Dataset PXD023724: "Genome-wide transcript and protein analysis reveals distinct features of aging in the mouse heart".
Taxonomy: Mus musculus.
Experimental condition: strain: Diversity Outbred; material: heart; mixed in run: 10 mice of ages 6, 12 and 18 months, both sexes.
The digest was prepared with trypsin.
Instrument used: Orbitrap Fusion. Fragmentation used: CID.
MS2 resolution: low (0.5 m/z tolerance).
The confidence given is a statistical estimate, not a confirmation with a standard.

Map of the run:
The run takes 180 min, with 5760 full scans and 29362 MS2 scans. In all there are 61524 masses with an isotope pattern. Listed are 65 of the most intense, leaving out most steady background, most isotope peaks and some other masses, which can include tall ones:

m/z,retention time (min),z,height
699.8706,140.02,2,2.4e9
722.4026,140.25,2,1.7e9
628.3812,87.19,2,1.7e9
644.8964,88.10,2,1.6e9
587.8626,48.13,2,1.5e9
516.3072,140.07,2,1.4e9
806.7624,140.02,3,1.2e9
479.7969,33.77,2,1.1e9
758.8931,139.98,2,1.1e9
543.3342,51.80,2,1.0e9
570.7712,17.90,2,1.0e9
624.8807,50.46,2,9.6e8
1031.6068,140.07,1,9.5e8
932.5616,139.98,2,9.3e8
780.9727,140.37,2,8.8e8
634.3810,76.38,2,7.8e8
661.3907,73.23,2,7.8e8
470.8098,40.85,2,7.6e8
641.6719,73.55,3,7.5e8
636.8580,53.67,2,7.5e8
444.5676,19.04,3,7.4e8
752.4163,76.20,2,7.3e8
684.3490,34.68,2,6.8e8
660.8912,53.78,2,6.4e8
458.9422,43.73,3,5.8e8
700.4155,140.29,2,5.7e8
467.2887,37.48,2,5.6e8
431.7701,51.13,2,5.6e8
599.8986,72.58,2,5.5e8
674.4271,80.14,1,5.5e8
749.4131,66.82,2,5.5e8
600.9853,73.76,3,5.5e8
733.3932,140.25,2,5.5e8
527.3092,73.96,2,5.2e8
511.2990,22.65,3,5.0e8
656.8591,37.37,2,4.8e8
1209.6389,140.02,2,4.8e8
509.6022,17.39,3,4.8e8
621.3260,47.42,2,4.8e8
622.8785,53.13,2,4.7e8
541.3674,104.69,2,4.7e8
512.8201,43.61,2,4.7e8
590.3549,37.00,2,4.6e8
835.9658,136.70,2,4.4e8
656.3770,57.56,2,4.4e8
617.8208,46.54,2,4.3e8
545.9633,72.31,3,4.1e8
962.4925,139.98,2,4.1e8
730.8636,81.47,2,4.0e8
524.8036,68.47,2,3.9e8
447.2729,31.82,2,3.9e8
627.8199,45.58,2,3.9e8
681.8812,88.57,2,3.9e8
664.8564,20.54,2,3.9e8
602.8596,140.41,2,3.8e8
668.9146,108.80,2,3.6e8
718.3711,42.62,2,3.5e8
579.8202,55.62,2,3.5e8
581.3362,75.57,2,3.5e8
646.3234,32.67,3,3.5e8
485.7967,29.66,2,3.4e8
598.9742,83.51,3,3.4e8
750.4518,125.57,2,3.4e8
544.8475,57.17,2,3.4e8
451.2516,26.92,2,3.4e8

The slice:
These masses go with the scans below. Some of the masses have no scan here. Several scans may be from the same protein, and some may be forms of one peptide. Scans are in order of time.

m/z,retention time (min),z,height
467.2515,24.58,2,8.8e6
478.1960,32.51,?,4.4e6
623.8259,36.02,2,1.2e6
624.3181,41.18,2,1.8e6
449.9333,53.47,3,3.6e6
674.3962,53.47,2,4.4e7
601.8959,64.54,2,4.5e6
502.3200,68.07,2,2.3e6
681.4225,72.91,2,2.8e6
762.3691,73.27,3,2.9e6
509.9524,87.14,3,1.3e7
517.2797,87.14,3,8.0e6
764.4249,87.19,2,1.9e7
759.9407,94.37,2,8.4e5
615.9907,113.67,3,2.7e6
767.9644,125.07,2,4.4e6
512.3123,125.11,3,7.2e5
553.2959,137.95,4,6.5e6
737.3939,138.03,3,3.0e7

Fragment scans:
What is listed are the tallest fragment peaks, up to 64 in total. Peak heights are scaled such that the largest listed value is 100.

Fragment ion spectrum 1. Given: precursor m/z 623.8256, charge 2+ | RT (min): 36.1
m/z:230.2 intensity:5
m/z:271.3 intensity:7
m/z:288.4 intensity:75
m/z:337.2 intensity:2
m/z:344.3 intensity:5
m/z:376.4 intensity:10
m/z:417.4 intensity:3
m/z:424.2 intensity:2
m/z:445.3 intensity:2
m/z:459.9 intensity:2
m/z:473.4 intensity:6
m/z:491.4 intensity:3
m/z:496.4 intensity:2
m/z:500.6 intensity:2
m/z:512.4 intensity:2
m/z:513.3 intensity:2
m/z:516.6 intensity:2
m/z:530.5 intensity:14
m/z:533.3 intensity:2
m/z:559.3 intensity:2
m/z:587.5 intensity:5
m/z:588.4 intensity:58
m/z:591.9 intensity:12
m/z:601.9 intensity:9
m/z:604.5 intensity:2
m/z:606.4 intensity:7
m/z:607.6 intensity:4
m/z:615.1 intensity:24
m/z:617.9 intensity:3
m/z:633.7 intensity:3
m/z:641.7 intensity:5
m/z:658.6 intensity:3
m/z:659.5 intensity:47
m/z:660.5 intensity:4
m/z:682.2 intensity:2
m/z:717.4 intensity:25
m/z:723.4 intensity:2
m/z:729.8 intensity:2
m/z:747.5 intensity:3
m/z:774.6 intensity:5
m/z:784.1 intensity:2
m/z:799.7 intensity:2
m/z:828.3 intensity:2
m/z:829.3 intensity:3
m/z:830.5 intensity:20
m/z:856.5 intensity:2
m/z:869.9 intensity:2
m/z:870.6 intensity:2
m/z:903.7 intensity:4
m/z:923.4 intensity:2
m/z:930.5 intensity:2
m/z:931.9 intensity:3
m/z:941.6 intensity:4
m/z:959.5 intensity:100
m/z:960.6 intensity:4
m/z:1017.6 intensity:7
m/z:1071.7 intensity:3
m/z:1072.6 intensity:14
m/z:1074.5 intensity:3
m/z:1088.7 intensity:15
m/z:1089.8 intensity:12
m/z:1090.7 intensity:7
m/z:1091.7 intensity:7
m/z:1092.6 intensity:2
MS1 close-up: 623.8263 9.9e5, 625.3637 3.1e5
Peak annotations: 271.3 is y2-NH3; 288.4 is y2; 344.3 is b1; 417.4 is y3; 473.4 is b2; 512.4 is y4-H2O; 530.5 is y4; 588.4 is b3; 615.1 is precursor-H2O^2; 659.5 is y5; 660.5 is y5 M+1; 717.4 is b4; 774.6 is y6; 830.5 is b5; 903.7 is y7; 941.6 is b6-H2O; 959.5 is b6; 960.6 is b6 M+1; 1072.6 is b7
Ranking: {"[TMT6plex]-NEDELELR": "99%"}
Protein: Sorbin and SH3 domain-containing protein 2 (Sorbs2, Q3UTJ2) (or a close relative)

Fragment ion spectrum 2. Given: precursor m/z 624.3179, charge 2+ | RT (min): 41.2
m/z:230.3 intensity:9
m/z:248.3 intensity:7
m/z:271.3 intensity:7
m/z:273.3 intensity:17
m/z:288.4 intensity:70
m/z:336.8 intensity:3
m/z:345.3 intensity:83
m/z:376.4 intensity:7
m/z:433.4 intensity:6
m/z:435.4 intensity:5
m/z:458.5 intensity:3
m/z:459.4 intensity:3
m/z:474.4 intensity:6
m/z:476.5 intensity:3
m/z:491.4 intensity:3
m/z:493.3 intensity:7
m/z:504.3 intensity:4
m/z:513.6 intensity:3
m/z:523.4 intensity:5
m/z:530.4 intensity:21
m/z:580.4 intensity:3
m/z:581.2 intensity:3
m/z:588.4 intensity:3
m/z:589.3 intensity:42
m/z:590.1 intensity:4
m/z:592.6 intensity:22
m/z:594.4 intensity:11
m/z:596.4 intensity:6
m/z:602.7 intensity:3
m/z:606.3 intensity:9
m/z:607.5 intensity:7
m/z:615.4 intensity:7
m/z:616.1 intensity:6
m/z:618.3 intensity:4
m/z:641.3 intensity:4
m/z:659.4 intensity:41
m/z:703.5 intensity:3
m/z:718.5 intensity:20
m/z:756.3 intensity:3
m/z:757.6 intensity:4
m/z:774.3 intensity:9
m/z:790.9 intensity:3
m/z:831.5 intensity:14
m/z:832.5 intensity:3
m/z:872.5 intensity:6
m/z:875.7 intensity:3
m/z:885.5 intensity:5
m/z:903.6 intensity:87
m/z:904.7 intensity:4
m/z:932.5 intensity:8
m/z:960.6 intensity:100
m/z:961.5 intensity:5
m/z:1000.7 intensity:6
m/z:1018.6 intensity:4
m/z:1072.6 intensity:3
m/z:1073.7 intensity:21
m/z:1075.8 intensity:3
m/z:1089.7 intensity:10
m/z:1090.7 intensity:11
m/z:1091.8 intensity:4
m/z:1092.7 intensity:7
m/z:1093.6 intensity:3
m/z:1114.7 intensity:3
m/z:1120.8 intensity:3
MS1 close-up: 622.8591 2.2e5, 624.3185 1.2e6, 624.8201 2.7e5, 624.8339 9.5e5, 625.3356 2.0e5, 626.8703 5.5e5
Against scan 1, the neutral mass is about 0.98 Da heavier. Recurring here: that scan's y2, y4, y5 and y7.
Peak annotations: 271.3 is y2-NH3; 288.4 is y2; 345.3 is b1; 474.4 is b2; 530.4 is y4; 589.3 is b3; 615.4 is precursor-H2O^2; 659.4 is y5; 718.5 is b4; 757.6 is y6-NH3; 831.5 is b5; 832.5 is b5 M+1; 885.5 is y7-H2O; 903.6 is y7; 904.7 is y7 M+1; 932.5 is a6; 960.6 is b6; 961.5 is b6 M+1; 1073.7 is b7
Ranking: {"[TMT6plex]-N[Deamidated]EDELELR": "99%"}
Protein: Sorbin and SH3 domain-containing protein 2 (Sorbs2, Q3UTJ2) (or a close relative)

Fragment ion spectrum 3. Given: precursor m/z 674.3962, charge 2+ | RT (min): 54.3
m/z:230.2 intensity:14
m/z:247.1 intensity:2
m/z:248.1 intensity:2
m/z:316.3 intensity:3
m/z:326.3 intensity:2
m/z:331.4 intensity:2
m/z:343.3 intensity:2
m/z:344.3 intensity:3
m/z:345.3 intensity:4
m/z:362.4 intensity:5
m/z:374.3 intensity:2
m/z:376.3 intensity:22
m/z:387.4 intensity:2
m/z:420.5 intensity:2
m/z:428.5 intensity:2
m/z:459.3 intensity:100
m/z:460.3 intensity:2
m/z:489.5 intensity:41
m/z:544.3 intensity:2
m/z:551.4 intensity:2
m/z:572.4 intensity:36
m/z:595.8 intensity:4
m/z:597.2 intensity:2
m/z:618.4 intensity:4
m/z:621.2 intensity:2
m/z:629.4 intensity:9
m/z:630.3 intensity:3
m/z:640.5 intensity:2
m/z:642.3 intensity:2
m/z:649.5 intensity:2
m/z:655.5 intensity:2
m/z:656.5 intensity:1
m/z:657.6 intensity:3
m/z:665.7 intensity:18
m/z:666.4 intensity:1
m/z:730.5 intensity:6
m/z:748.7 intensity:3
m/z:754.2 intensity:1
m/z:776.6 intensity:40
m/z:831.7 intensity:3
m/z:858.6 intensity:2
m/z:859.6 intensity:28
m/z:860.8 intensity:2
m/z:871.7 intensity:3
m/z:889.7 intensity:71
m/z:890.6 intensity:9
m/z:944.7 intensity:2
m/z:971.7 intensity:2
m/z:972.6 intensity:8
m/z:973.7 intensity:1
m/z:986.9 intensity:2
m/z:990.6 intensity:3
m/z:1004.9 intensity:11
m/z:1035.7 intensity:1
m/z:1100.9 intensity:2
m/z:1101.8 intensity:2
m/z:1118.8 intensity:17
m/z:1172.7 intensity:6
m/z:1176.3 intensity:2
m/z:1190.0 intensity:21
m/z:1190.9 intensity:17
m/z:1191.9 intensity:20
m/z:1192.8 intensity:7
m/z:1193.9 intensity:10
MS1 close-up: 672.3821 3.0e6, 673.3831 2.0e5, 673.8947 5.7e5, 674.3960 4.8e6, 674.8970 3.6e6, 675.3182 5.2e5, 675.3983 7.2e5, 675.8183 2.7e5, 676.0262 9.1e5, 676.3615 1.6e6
Peak annotations: 316.3 is a1; 344.3 is b1; 376.3 is y1; 459.3 is b2; 460.3 is b2 M+1; 489.5 is y2; 544.3 is a3; 572.4 is b3; 618.4 is y3; 655.5 is b4-H2O; 657.6 is y4-H2O; 665.7 is precursor-H2O^2; 730.5 is b5; 776.6 is y5; 859.6 is b6; 860.8 is b6 M+1; 871.7 is y6-H2O; 889.7 is y6; 890.6 is y6 M+1; 972.6 is b7; 973.7 is b7 M+1
Ranking: {"[TMT6plex]-NDITGELK[TMT6plex]": "99%"}
Protein: NAD(P)H dehydrogenase [quinone] 1 (Nqo1, Q64669)

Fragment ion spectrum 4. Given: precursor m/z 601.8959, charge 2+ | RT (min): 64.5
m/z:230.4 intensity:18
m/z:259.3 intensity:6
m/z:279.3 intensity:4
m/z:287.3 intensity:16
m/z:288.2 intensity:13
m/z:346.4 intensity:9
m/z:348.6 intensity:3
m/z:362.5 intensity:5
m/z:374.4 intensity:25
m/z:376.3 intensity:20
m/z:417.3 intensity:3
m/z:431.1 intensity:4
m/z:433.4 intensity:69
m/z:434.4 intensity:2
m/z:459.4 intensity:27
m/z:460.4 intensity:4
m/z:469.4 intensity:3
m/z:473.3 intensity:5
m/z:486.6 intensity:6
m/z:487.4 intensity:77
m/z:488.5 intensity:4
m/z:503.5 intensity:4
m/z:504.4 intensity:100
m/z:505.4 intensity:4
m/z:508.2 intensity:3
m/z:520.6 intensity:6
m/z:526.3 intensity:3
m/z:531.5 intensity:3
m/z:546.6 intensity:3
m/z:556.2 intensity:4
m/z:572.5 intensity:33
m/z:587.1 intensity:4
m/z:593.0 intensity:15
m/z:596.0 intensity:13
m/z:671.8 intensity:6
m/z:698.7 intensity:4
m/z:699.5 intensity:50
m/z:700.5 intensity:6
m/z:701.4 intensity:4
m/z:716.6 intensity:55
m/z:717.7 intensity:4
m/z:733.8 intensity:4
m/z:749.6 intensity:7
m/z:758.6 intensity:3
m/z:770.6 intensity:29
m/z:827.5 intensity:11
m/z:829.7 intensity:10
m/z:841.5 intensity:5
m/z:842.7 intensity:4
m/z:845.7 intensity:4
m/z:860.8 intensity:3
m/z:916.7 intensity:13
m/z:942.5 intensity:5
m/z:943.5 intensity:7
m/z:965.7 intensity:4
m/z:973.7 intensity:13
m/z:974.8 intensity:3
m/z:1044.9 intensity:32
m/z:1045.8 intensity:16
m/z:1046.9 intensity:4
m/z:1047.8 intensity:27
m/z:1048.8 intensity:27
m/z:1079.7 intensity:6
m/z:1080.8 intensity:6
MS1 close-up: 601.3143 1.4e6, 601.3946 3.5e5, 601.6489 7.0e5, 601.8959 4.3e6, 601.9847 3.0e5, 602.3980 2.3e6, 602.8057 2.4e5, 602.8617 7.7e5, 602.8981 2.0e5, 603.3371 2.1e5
Peak annotations: 259.3 is a1; 287.3 is b1; 346.4 is a2; 374.4 is b2; 376.3 is y1; 433.4 is y2; 434.4 is y2 M+1; 459.4 is a3; 469.4 is b3-H2O; 487.4 is b3; 488.5 is b3 M+1; 504.4 is y3; 505.4 is y3 M+1; 593.0 is precursor-H2O^2; 699.5 is b5; 700.5 is b5 M+1; 716.6 is y5; 717.7 is y5 M+1; 770.6 is b6; 827.5 is b7; 829.7 is y6; 916.7 is y7
Ranking: {"[TMT6plex]-GSILVAGK[TMT6plex]": "99%"}
Protein: Translation initiation factor IF-2, mitochondrial (Mtif2, Q91YJ5)

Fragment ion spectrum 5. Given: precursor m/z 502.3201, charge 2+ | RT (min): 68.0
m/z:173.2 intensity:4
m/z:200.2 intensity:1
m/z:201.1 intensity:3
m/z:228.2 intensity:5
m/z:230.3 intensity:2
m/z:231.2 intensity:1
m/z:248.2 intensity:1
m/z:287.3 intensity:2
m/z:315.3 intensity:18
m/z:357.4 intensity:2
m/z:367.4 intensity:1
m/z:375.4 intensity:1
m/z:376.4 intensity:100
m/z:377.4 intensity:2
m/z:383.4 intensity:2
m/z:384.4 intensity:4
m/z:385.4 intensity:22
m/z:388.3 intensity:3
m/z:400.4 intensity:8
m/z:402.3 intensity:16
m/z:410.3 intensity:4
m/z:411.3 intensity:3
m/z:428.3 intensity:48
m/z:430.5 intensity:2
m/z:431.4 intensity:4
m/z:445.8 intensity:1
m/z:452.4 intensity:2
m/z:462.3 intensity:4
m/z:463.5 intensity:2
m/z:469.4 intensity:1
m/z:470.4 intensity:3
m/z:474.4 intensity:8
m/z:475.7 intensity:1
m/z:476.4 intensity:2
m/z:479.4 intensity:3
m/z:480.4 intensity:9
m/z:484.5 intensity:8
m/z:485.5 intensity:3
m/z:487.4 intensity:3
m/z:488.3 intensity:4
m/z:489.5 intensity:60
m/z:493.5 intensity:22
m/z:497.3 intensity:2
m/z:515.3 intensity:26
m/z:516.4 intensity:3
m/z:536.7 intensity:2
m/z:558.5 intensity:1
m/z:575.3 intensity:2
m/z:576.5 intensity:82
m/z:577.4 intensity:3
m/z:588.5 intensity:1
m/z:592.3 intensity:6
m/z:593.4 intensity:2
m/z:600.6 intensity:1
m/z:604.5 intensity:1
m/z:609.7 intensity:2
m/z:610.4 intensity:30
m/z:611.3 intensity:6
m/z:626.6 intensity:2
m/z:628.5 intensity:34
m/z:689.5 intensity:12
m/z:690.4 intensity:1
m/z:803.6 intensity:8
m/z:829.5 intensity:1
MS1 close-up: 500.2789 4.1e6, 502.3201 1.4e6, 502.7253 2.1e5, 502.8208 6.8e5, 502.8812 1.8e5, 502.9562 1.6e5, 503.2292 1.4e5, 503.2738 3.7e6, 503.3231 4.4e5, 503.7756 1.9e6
Peak annotations: 173.2 is a2; 201.1 is b2; 315.3 is b3; 376.4 is y1; 377.4 is y1 M+1; 400.4 is a4; 402.3 is y5^2; 410.3 is b4-H2O; 428.3 is b4; 487.4 is a5; 489.5 is y2; 493.5 is precursor-H2O^2; 497.3 is b5-H2O; 515.3 is b5; 516.4 is b5 M+1; 576.5 is y3; 577.4 is y3 M+1; 610.4 is b6-H2O; 628.5 is b6; 689.5 is y4; 690.4 is y4 M+1; 803.6 is y5
Ranking: {"SLNLSLK[TMT6plex]": "98%"}
Protein: NADH-ubiquinone oxidoreductase chain 5 (Mtnd5, P03921)

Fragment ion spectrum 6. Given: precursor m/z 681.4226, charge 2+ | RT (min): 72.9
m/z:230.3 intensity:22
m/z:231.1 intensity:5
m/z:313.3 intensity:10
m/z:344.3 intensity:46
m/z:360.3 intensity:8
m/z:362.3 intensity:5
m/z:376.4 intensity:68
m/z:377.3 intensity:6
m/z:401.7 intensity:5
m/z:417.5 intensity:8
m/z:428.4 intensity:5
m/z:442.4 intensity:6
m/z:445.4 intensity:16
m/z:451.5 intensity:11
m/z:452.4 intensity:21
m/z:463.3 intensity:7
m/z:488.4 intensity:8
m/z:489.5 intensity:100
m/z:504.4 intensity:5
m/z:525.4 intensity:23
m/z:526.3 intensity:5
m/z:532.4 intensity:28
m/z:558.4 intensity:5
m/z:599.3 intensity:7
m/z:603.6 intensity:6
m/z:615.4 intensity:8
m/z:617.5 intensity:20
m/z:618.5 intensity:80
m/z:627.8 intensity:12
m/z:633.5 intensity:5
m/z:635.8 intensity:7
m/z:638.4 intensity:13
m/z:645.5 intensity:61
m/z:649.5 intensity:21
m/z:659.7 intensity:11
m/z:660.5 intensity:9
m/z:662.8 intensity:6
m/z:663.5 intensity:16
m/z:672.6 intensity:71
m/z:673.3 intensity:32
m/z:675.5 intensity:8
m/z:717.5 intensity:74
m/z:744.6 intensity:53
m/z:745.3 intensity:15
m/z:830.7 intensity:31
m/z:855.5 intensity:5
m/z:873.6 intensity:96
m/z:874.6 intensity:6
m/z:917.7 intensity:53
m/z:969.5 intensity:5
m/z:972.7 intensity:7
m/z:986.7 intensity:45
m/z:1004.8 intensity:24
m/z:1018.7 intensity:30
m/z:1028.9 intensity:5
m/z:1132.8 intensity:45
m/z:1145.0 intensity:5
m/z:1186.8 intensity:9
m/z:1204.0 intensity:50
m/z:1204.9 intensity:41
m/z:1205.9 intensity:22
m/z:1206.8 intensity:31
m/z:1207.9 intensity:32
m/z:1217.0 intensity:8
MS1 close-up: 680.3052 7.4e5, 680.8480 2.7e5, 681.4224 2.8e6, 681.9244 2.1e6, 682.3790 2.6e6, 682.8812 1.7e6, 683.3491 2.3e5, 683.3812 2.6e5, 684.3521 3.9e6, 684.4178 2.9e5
Peak annotations: 344.3 is b1; 376.4 is y1; 377.3 is y1 M+1; 417.5 is a2; 428.4 is b2-NH3; 445.4 is b2; 489.5 is y2; 504.4 is a3; 532.4 is b3; 617.5 is a4; 618.5 is y3; 645.5 is b4; 672.6 is precursor-H2O^2; 717.5 is y4; 744.6 is b5; 830.7 is y5; 855.5 is b6-H2O; 873.6 is b6; 874.6 is b6 M+1; 917.7 is y6; 986.7 is b7; 1018.7 is y7
Ranking: {"[TMT6plex]-NTSLVELK[TMT6plex]": "99%"}
Protein: Tropomodulin-1 (Tmod1, P49813)

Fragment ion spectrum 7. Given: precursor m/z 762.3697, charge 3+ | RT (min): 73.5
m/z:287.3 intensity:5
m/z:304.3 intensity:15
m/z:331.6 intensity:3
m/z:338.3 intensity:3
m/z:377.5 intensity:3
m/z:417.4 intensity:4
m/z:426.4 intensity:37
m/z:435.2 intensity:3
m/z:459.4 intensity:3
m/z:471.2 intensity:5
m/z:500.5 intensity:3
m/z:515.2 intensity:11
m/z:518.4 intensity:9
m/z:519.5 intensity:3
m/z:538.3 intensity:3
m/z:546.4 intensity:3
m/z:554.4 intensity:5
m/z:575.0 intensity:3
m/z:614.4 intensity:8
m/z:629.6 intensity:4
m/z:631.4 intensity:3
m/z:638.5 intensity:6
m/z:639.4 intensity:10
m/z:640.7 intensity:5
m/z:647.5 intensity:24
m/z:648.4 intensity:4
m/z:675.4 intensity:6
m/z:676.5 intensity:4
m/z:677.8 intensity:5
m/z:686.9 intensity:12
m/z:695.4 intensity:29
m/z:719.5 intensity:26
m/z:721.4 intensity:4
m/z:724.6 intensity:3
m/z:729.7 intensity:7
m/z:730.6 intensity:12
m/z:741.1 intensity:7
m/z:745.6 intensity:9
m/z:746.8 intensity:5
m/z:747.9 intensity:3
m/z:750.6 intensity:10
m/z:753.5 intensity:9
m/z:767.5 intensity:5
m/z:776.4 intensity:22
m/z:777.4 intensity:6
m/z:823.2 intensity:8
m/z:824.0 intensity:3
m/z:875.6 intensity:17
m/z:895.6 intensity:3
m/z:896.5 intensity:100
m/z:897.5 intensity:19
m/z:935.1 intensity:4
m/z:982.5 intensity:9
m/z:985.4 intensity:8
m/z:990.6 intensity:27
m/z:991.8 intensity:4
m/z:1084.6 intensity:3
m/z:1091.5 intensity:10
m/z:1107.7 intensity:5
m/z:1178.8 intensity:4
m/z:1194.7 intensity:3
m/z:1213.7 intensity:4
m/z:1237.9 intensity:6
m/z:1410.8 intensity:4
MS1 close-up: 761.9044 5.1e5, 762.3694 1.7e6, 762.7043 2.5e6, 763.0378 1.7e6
Peak annotations: 287.3 is y2-NH3; 304.3 is y2; 417.4 is y3; 426.4 is b2; 518.4 is y4; 519.5 is y4 M+1; 546.4 is y9^2; 638.5 is b4; 639.4 is b10-H2O^2; 647.5 is y5; 695.4 is y12^2; 767.5 is b5; 776.4 is y6; 777.4 is y6 M+1; 875.6 is y7; 896.5 is b6; 897.5 is b6 M+1; 935.1 is b15^2; 982.5 is b16-H2O^2; 990.6 is y8; 1091.5 is y9; 1107.7 is b8; 1178.8 is y10; 1194.7 is b9; 1410.8 is b11
Ranking: {"[TMT6plex]-PVPDEEPNSTDVEETLER": "99%"}
Protein: Tropomodulin-1 (Tmod1, P49813)

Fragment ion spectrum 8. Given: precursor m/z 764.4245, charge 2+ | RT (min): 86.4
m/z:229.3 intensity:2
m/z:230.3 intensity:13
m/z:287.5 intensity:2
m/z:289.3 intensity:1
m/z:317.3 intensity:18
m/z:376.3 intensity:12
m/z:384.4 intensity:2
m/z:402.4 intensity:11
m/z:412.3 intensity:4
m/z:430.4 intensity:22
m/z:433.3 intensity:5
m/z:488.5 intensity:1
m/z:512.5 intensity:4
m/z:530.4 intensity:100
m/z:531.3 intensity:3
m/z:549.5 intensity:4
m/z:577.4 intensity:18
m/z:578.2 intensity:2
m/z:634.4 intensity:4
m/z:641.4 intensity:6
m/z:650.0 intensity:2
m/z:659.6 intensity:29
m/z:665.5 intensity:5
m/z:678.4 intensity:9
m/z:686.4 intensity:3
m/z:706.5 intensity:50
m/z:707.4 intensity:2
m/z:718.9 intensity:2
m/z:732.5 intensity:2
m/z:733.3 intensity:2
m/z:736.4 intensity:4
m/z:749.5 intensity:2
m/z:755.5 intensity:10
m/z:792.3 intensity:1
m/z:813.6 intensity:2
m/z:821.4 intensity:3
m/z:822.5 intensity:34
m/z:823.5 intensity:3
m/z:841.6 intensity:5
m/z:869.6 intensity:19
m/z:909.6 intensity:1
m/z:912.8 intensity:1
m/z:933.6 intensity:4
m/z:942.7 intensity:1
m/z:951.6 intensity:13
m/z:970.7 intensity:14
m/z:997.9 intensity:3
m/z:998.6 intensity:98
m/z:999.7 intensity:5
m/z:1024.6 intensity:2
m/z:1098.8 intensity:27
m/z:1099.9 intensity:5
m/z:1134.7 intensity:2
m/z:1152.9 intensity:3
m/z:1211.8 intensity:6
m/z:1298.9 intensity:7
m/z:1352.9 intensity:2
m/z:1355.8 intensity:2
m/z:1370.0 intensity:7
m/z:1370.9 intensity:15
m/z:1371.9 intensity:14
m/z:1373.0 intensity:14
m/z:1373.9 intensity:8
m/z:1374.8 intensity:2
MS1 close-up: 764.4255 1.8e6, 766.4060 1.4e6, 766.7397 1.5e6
Peak annotations: 289.3 is a1; 317.3 is b1; 376.3 is y1; 402.4 is a2; 430.4 is b2; 433.3 is y2; 512.5 is y3-H2O; 530.4 is y3; 531.3 is y3 M+1; 549.5 is a3; 577.4 is b3; 659.6 is y4; 706.5 is b4; 707.4 is b4 M+1; 755.5 is precursor-H2O^2; 822.5 is y5; 823.5 is y5 M+1; 841.6 is a5; 869.6 is b5; 933.6 is y6-H2O; 951.6 is y6; 970.7 is a6; 998.6 is b6; 999.7 is b6 M+1; 1098.8 is y7; 1099.9 is y7 M+1; 1134.7 is b8-H2O; 1211.8 is y8
Ranking: {"[TMT6plex]-SIFEYEPGK[TMT6plex]": "99%"}
Protein: Sorbin and SH3 domain-containing protein 2 (Sorbs2, Q3UTJ2)

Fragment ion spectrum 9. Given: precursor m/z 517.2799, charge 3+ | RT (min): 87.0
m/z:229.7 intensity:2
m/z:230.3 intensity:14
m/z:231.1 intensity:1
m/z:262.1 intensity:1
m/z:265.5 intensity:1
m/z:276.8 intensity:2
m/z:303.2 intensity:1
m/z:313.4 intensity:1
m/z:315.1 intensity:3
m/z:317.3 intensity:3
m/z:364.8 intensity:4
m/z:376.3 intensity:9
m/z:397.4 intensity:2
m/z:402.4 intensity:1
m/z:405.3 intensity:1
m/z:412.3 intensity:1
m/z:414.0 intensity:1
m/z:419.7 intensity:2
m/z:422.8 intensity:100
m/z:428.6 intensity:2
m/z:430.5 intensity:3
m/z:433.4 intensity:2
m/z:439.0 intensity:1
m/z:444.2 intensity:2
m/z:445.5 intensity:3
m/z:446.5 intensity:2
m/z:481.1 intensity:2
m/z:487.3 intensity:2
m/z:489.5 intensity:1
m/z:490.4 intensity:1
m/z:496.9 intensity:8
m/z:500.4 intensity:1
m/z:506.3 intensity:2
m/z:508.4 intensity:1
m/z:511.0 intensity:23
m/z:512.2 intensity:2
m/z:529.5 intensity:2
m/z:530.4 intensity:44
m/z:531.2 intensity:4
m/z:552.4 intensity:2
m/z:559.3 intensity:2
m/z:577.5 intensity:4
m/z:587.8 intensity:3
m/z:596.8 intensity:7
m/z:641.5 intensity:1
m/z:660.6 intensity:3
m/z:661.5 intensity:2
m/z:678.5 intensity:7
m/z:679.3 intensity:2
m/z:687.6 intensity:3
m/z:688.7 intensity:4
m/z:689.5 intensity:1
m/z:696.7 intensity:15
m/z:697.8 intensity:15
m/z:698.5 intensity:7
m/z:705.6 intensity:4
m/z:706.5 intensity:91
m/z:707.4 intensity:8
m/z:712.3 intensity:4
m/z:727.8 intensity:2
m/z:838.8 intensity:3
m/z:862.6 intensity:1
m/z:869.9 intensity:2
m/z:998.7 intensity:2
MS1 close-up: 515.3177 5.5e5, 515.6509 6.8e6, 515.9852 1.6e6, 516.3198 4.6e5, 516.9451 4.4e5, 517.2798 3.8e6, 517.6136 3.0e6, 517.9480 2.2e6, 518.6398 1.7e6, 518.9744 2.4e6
Against scan 8, the neutral mass is about 21.98 Da heavier. The peaks in common include scan 8's b1, b2, b3, b4, y1, y2 and y3.
Peak annotations: 317.3 is b1; 376.3 is y1; 422.8 is y5^2; 430.5 is b2; 433.4 is y2; 487.3 is y6^2; 511.0 is b6^2; 530.4 is y3; 577.5 is b3; 587.8 is b8^2; 706.5 is b4; 707.4 is b4 M+1
Ranking: {"[TMT6plex]-SIFEYEPGK[TMT6plex] with a sodium ion in place of a proton (+21.982 Da) (unlocalised)": "90%"}
Protein: Sorbin and SH3 domain-containing protein 2 (Sorbs2, Q3UTJ2)

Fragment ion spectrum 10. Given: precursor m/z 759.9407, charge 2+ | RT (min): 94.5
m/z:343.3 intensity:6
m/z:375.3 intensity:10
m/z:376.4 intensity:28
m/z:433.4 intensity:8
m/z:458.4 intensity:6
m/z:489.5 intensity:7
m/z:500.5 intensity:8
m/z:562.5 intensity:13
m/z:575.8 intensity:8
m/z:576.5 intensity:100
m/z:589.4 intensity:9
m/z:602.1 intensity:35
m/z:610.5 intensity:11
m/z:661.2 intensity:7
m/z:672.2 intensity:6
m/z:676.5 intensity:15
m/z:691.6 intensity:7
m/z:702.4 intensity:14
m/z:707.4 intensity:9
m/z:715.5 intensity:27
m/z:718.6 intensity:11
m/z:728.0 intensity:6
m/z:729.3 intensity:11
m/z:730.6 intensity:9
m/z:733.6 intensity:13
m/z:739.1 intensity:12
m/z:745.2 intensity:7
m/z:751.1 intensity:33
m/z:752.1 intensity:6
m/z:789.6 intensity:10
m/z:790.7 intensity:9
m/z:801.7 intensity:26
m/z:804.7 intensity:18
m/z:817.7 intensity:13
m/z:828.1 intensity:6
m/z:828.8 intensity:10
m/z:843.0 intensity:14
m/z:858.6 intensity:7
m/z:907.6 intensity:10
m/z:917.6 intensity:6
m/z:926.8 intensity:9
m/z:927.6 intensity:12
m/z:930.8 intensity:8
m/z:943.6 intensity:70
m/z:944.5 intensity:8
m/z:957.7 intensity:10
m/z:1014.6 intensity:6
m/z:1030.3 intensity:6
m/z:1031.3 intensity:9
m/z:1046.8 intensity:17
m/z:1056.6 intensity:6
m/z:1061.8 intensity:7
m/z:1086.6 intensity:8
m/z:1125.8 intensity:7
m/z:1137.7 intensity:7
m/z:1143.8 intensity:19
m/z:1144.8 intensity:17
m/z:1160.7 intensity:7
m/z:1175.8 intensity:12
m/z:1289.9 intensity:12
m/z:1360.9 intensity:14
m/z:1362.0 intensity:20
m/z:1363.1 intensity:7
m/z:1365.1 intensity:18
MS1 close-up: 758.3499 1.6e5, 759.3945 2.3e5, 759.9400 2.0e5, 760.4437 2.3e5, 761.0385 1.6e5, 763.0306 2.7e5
Peak annotations: 376.4 is y1; 433.4 is y2; 589.4 is y3; 602.1 is b3; 676.5 is y4; 715.5 is b4; 751.1 is precursor-H2O^2; 804.7 is y5; 917.6 is y6; 930.8 is b6; 1046.8 is y7; 1086.6 is b7; 1125.8 is b8-H2O; 1143.8 is b8
Ranking: {"[TMT6plex]-GWELQSRGK[TMT6plex]": "99%"}
Protein: Ubiquitin carboxyl-terminal hydrolase 42 (Usp42, B2RQC2)

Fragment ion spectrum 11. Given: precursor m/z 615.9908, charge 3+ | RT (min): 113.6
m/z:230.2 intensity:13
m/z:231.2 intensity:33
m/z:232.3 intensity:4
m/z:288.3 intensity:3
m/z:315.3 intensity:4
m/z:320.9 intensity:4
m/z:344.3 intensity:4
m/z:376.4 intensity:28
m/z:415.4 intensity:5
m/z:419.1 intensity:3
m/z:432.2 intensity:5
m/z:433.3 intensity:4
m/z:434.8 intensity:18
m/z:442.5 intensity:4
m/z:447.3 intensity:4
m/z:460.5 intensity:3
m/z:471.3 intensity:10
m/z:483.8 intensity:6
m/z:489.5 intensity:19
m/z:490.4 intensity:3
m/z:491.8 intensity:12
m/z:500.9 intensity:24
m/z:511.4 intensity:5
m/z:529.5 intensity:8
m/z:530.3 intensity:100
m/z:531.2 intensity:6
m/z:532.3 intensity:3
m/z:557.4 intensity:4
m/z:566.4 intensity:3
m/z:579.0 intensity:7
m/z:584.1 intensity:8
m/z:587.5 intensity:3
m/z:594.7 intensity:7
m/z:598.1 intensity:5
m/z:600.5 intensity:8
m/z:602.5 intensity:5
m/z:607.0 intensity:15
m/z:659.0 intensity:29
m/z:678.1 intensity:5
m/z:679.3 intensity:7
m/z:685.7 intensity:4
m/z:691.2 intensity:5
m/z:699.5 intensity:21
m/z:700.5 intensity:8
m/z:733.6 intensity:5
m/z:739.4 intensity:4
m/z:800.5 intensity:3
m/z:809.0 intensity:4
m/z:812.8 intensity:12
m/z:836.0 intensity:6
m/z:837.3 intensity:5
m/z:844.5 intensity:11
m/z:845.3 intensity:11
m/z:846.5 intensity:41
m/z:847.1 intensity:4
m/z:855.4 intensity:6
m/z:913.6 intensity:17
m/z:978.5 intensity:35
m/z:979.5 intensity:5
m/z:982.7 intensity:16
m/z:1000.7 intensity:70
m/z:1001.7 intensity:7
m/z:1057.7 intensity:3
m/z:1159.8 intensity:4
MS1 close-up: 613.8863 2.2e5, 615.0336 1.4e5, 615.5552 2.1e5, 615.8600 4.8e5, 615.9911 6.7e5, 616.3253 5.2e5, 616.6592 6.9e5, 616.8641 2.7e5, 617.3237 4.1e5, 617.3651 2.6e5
Peak annotations: none
Ranking: unassigned

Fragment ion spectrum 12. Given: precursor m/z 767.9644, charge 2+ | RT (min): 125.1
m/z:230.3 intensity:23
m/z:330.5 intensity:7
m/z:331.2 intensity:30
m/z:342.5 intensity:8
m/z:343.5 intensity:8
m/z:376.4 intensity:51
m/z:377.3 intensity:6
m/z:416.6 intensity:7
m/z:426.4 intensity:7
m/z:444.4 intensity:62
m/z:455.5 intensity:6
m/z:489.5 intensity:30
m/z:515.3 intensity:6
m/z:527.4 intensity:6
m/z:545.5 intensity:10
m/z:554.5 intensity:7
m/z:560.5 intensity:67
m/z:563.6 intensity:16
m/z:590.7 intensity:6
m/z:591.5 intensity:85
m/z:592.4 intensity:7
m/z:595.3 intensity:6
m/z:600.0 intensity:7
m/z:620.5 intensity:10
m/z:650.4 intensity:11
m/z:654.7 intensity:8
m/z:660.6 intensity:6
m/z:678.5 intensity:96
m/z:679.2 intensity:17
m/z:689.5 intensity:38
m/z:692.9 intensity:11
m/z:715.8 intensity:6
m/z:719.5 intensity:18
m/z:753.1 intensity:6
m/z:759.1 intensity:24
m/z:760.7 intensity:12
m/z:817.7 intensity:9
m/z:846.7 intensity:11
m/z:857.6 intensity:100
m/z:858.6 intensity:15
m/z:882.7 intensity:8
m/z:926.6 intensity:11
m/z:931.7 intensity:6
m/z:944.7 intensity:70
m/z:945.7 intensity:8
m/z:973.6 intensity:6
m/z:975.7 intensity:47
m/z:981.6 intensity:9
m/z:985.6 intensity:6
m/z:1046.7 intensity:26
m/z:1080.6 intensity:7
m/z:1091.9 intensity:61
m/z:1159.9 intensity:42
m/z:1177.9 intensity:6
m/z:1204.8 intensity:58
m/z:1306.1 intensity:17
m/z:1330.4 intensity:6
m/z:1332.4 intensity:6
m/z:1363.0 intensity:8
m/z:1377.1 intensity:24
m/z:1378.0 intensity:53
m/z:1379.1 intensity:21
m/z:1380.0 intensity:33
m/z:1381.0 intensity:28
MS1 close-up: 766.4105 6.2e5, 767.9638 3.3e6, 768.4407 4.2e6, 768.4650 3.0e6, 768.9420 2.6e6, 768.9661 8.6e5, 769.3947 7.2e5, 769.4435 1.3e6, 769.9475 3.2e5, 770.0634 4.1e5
Peak annotations: 331.2 is b1; 376.4 is y1; 377.3 is y1 M+1; 416.6 is a2; 426.4 is b2-H2O; 444.4 is b2; 489.5 is y2; 560.5 is y3; 563.6 is a3; 591.5 is b3; 592.4 is b3 M+1; 650.4 is a4; 660.6 is b4-H2O; 678.5 is b4; 689.5 is y4; 759.1 is precursor-H2O^2; 760.7 is y5; 846.7 is b6; 857.6 is y6; 858.6 is y6 M+1; 926.6 is y7-H2O; 944.7 is y7; 945.7 is y7 M+1; 975.7 is b7; 1046.7 is b8; 1091.9 is y8; 1159.9 is b9; 1204.8 is y9
Ranking: {"[TMT6plex]-TLFSPAEALK[TMT6plex]": "99%"}
Protein: Enoyl-CoA delta isomerase 1, mitochondrial (Eci1, P42125)

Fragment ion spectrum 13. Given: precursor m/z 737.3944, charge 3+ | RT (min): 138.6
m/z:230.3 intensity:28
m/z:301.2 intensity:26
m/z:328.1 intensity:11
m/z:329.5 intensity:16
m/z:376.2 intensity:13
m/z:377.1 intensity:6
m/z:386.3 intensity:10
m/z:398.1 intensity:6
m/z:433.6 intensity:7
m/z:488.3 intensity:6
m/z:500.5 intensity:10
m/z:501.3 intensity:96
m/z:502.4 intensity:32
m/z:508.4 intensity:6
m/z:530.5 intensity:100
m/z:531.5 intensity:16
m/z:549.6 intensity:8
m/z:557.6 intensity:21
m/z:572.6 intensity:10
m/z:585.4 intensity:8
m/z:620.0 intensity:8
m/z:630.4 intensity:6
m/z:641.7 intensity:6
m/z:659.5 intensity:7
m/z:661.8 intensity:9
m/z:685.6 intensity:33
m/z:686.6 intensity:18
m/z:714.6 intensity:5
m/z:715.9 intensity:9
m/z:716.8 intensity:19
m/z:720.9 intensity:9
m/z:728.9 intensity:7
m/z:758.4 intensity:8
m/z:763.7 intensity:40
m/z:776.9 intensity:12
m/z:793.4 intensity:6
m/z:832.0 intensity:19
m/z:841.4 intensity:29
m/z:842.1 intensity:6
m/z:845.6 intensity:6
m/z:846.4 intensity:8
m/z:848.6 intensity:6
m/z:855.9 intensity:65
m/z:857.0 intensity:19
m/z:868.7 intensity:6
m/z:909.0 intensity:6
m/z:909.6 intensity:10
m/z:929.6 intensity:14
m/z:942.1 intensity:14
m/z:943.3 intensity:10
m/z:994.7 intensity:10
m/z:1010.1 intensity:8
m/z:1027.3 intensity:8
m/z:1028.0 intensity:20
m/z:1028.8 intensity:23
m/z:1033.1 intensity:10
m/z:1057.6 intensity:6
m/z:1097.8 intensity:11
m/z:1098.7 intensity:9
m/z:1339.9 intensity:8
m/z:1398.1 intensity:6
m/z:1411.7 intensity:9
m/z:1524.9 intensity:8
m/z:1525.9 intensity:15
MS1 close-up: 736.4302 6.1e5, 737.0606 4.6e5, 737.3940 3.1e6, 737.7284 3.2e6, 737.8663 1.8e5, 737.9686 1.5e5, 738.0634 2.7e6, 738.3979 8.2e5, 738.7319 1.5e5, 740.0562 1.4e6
Peak annotations: 329.5 is b1; 376.2 is y1; 386.3 is b2; 433.6 is y2; 501.3 is b3; 502.4 is b3 M+1; 530.5 is y3; 531.5 is y3 M+1; 549.6 is b9^2; 557.6 is y8^2; 572.6 is b4; 641.7 is y4-H2O; 659.5 is y4; 685.6 is b5; 686.6 is b5 M+1; 716.8 is y5; 763.7 is y12^2; 776.9 is b13^2; 832.0 is b14-H2O^2; 841.4 is b14^2; 855.9 is y14^2; 909.0 is b16-H2O^2; 1097.8 is b9; 1098.7 is b9 M+1; 1525.9 is y12
Ranking: {"[TMT6plex]-VGDAIPSVEVFEGEPGK[TMT6plex] with a sodium ion in place of a proton (+21.982 Da) (unlocalised)": "90%"}
Protein: Peroxiredoxin-5, mitochondrial (Prdx5, P99029)

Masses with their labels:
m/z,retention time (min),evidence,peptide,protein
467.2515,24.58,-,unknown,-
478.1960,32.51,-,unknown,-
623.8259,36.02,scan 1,[TMT6plex]-NEDELELR,Sorbs2 (or a close relative)
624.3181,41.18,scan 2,[TMT6plex]-N[Deamidated]EDELELR,Sorbs2 (or a close relative)
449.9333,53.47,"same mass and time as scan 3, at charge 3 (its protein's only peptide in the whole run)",[TMT6plex]-NDITGELK[TMT6plex],Nqo1 (rests on one peptide)
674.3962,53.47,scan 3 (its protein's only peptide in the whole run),[TMT6plex]-NDITGELK[TMT6plex],Nqo1 (rests on one peptide)
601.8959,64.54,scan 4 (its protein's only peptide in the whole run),[TMT6plex]-GSILVAGK[TMT6plex],Mtif2 (rests on one peptide)
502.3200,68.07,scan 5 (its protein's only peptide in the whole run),SLNLSLK[TMT6plex],Mtnd5 (rests on one peptide)
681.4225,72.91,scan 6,[TMT6plex]-NTSLVELK[TMT6plex],Tmod1
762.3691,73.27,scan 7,[TMT6plex]-PVPDEEPNSTDVEETLER,Tmod1
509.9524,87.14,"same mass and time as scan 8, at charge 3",[TMT6plex]-SIFEYEPGK[TMT6plex],Sorbs2
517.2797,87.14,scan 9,"[TMT6plex]-SIFEYEPGK[TMT6plex] plus a sodium ion in place of a proton (+21.982 Da), site not determined",Sorbs2
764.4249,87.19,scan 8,[TMT6plex]-SIFEYEPGK[TMT6plex],Sorbs2
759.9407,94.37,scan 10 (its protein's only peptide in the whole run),[TMT6plex]-GWELQSRGK[TMT6plex],Usp42 (rests on one peptide)
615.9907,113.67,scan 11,unknown,-
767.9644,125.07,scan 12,[TMT6plex]-TLFSPAEALK[TMT6plex],Eci1
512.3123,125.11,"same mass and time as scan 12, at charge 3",[TMT6plex]-TLFSPAEALK[TMT6plex],Eci1
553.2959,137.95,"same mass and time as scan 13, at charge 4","[TMT6plex]-VGDAIPSVEVFEGEPGK[TMT6plex] plus a sodium ion in place of a proton (+21.982 Da), site not determined",Prdx5
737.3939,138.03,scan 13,[TMT6plex]-VGDAIPSVEVFEGEPGK[TMT6plex] with a sodium ion in place of a proton (+21.982 Da) (unlocalised),Prdx5

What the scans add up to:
- Scans 1, 2, 8 and 9: 2 peptides of Sorbin and SH3 domain-containing protein 2 (Sorbs2, Q3UTJ2). These scans cover residues 291-299 and 1136-1143 of its 1180 residues. 1 of the peptides could also come from a close relative.
- Scans 6 and 7: 2 peptides of Tropomodulin-1 (Tmod1, P49813). These scans cover residues 172-189 and 279-286 of its 359 residues.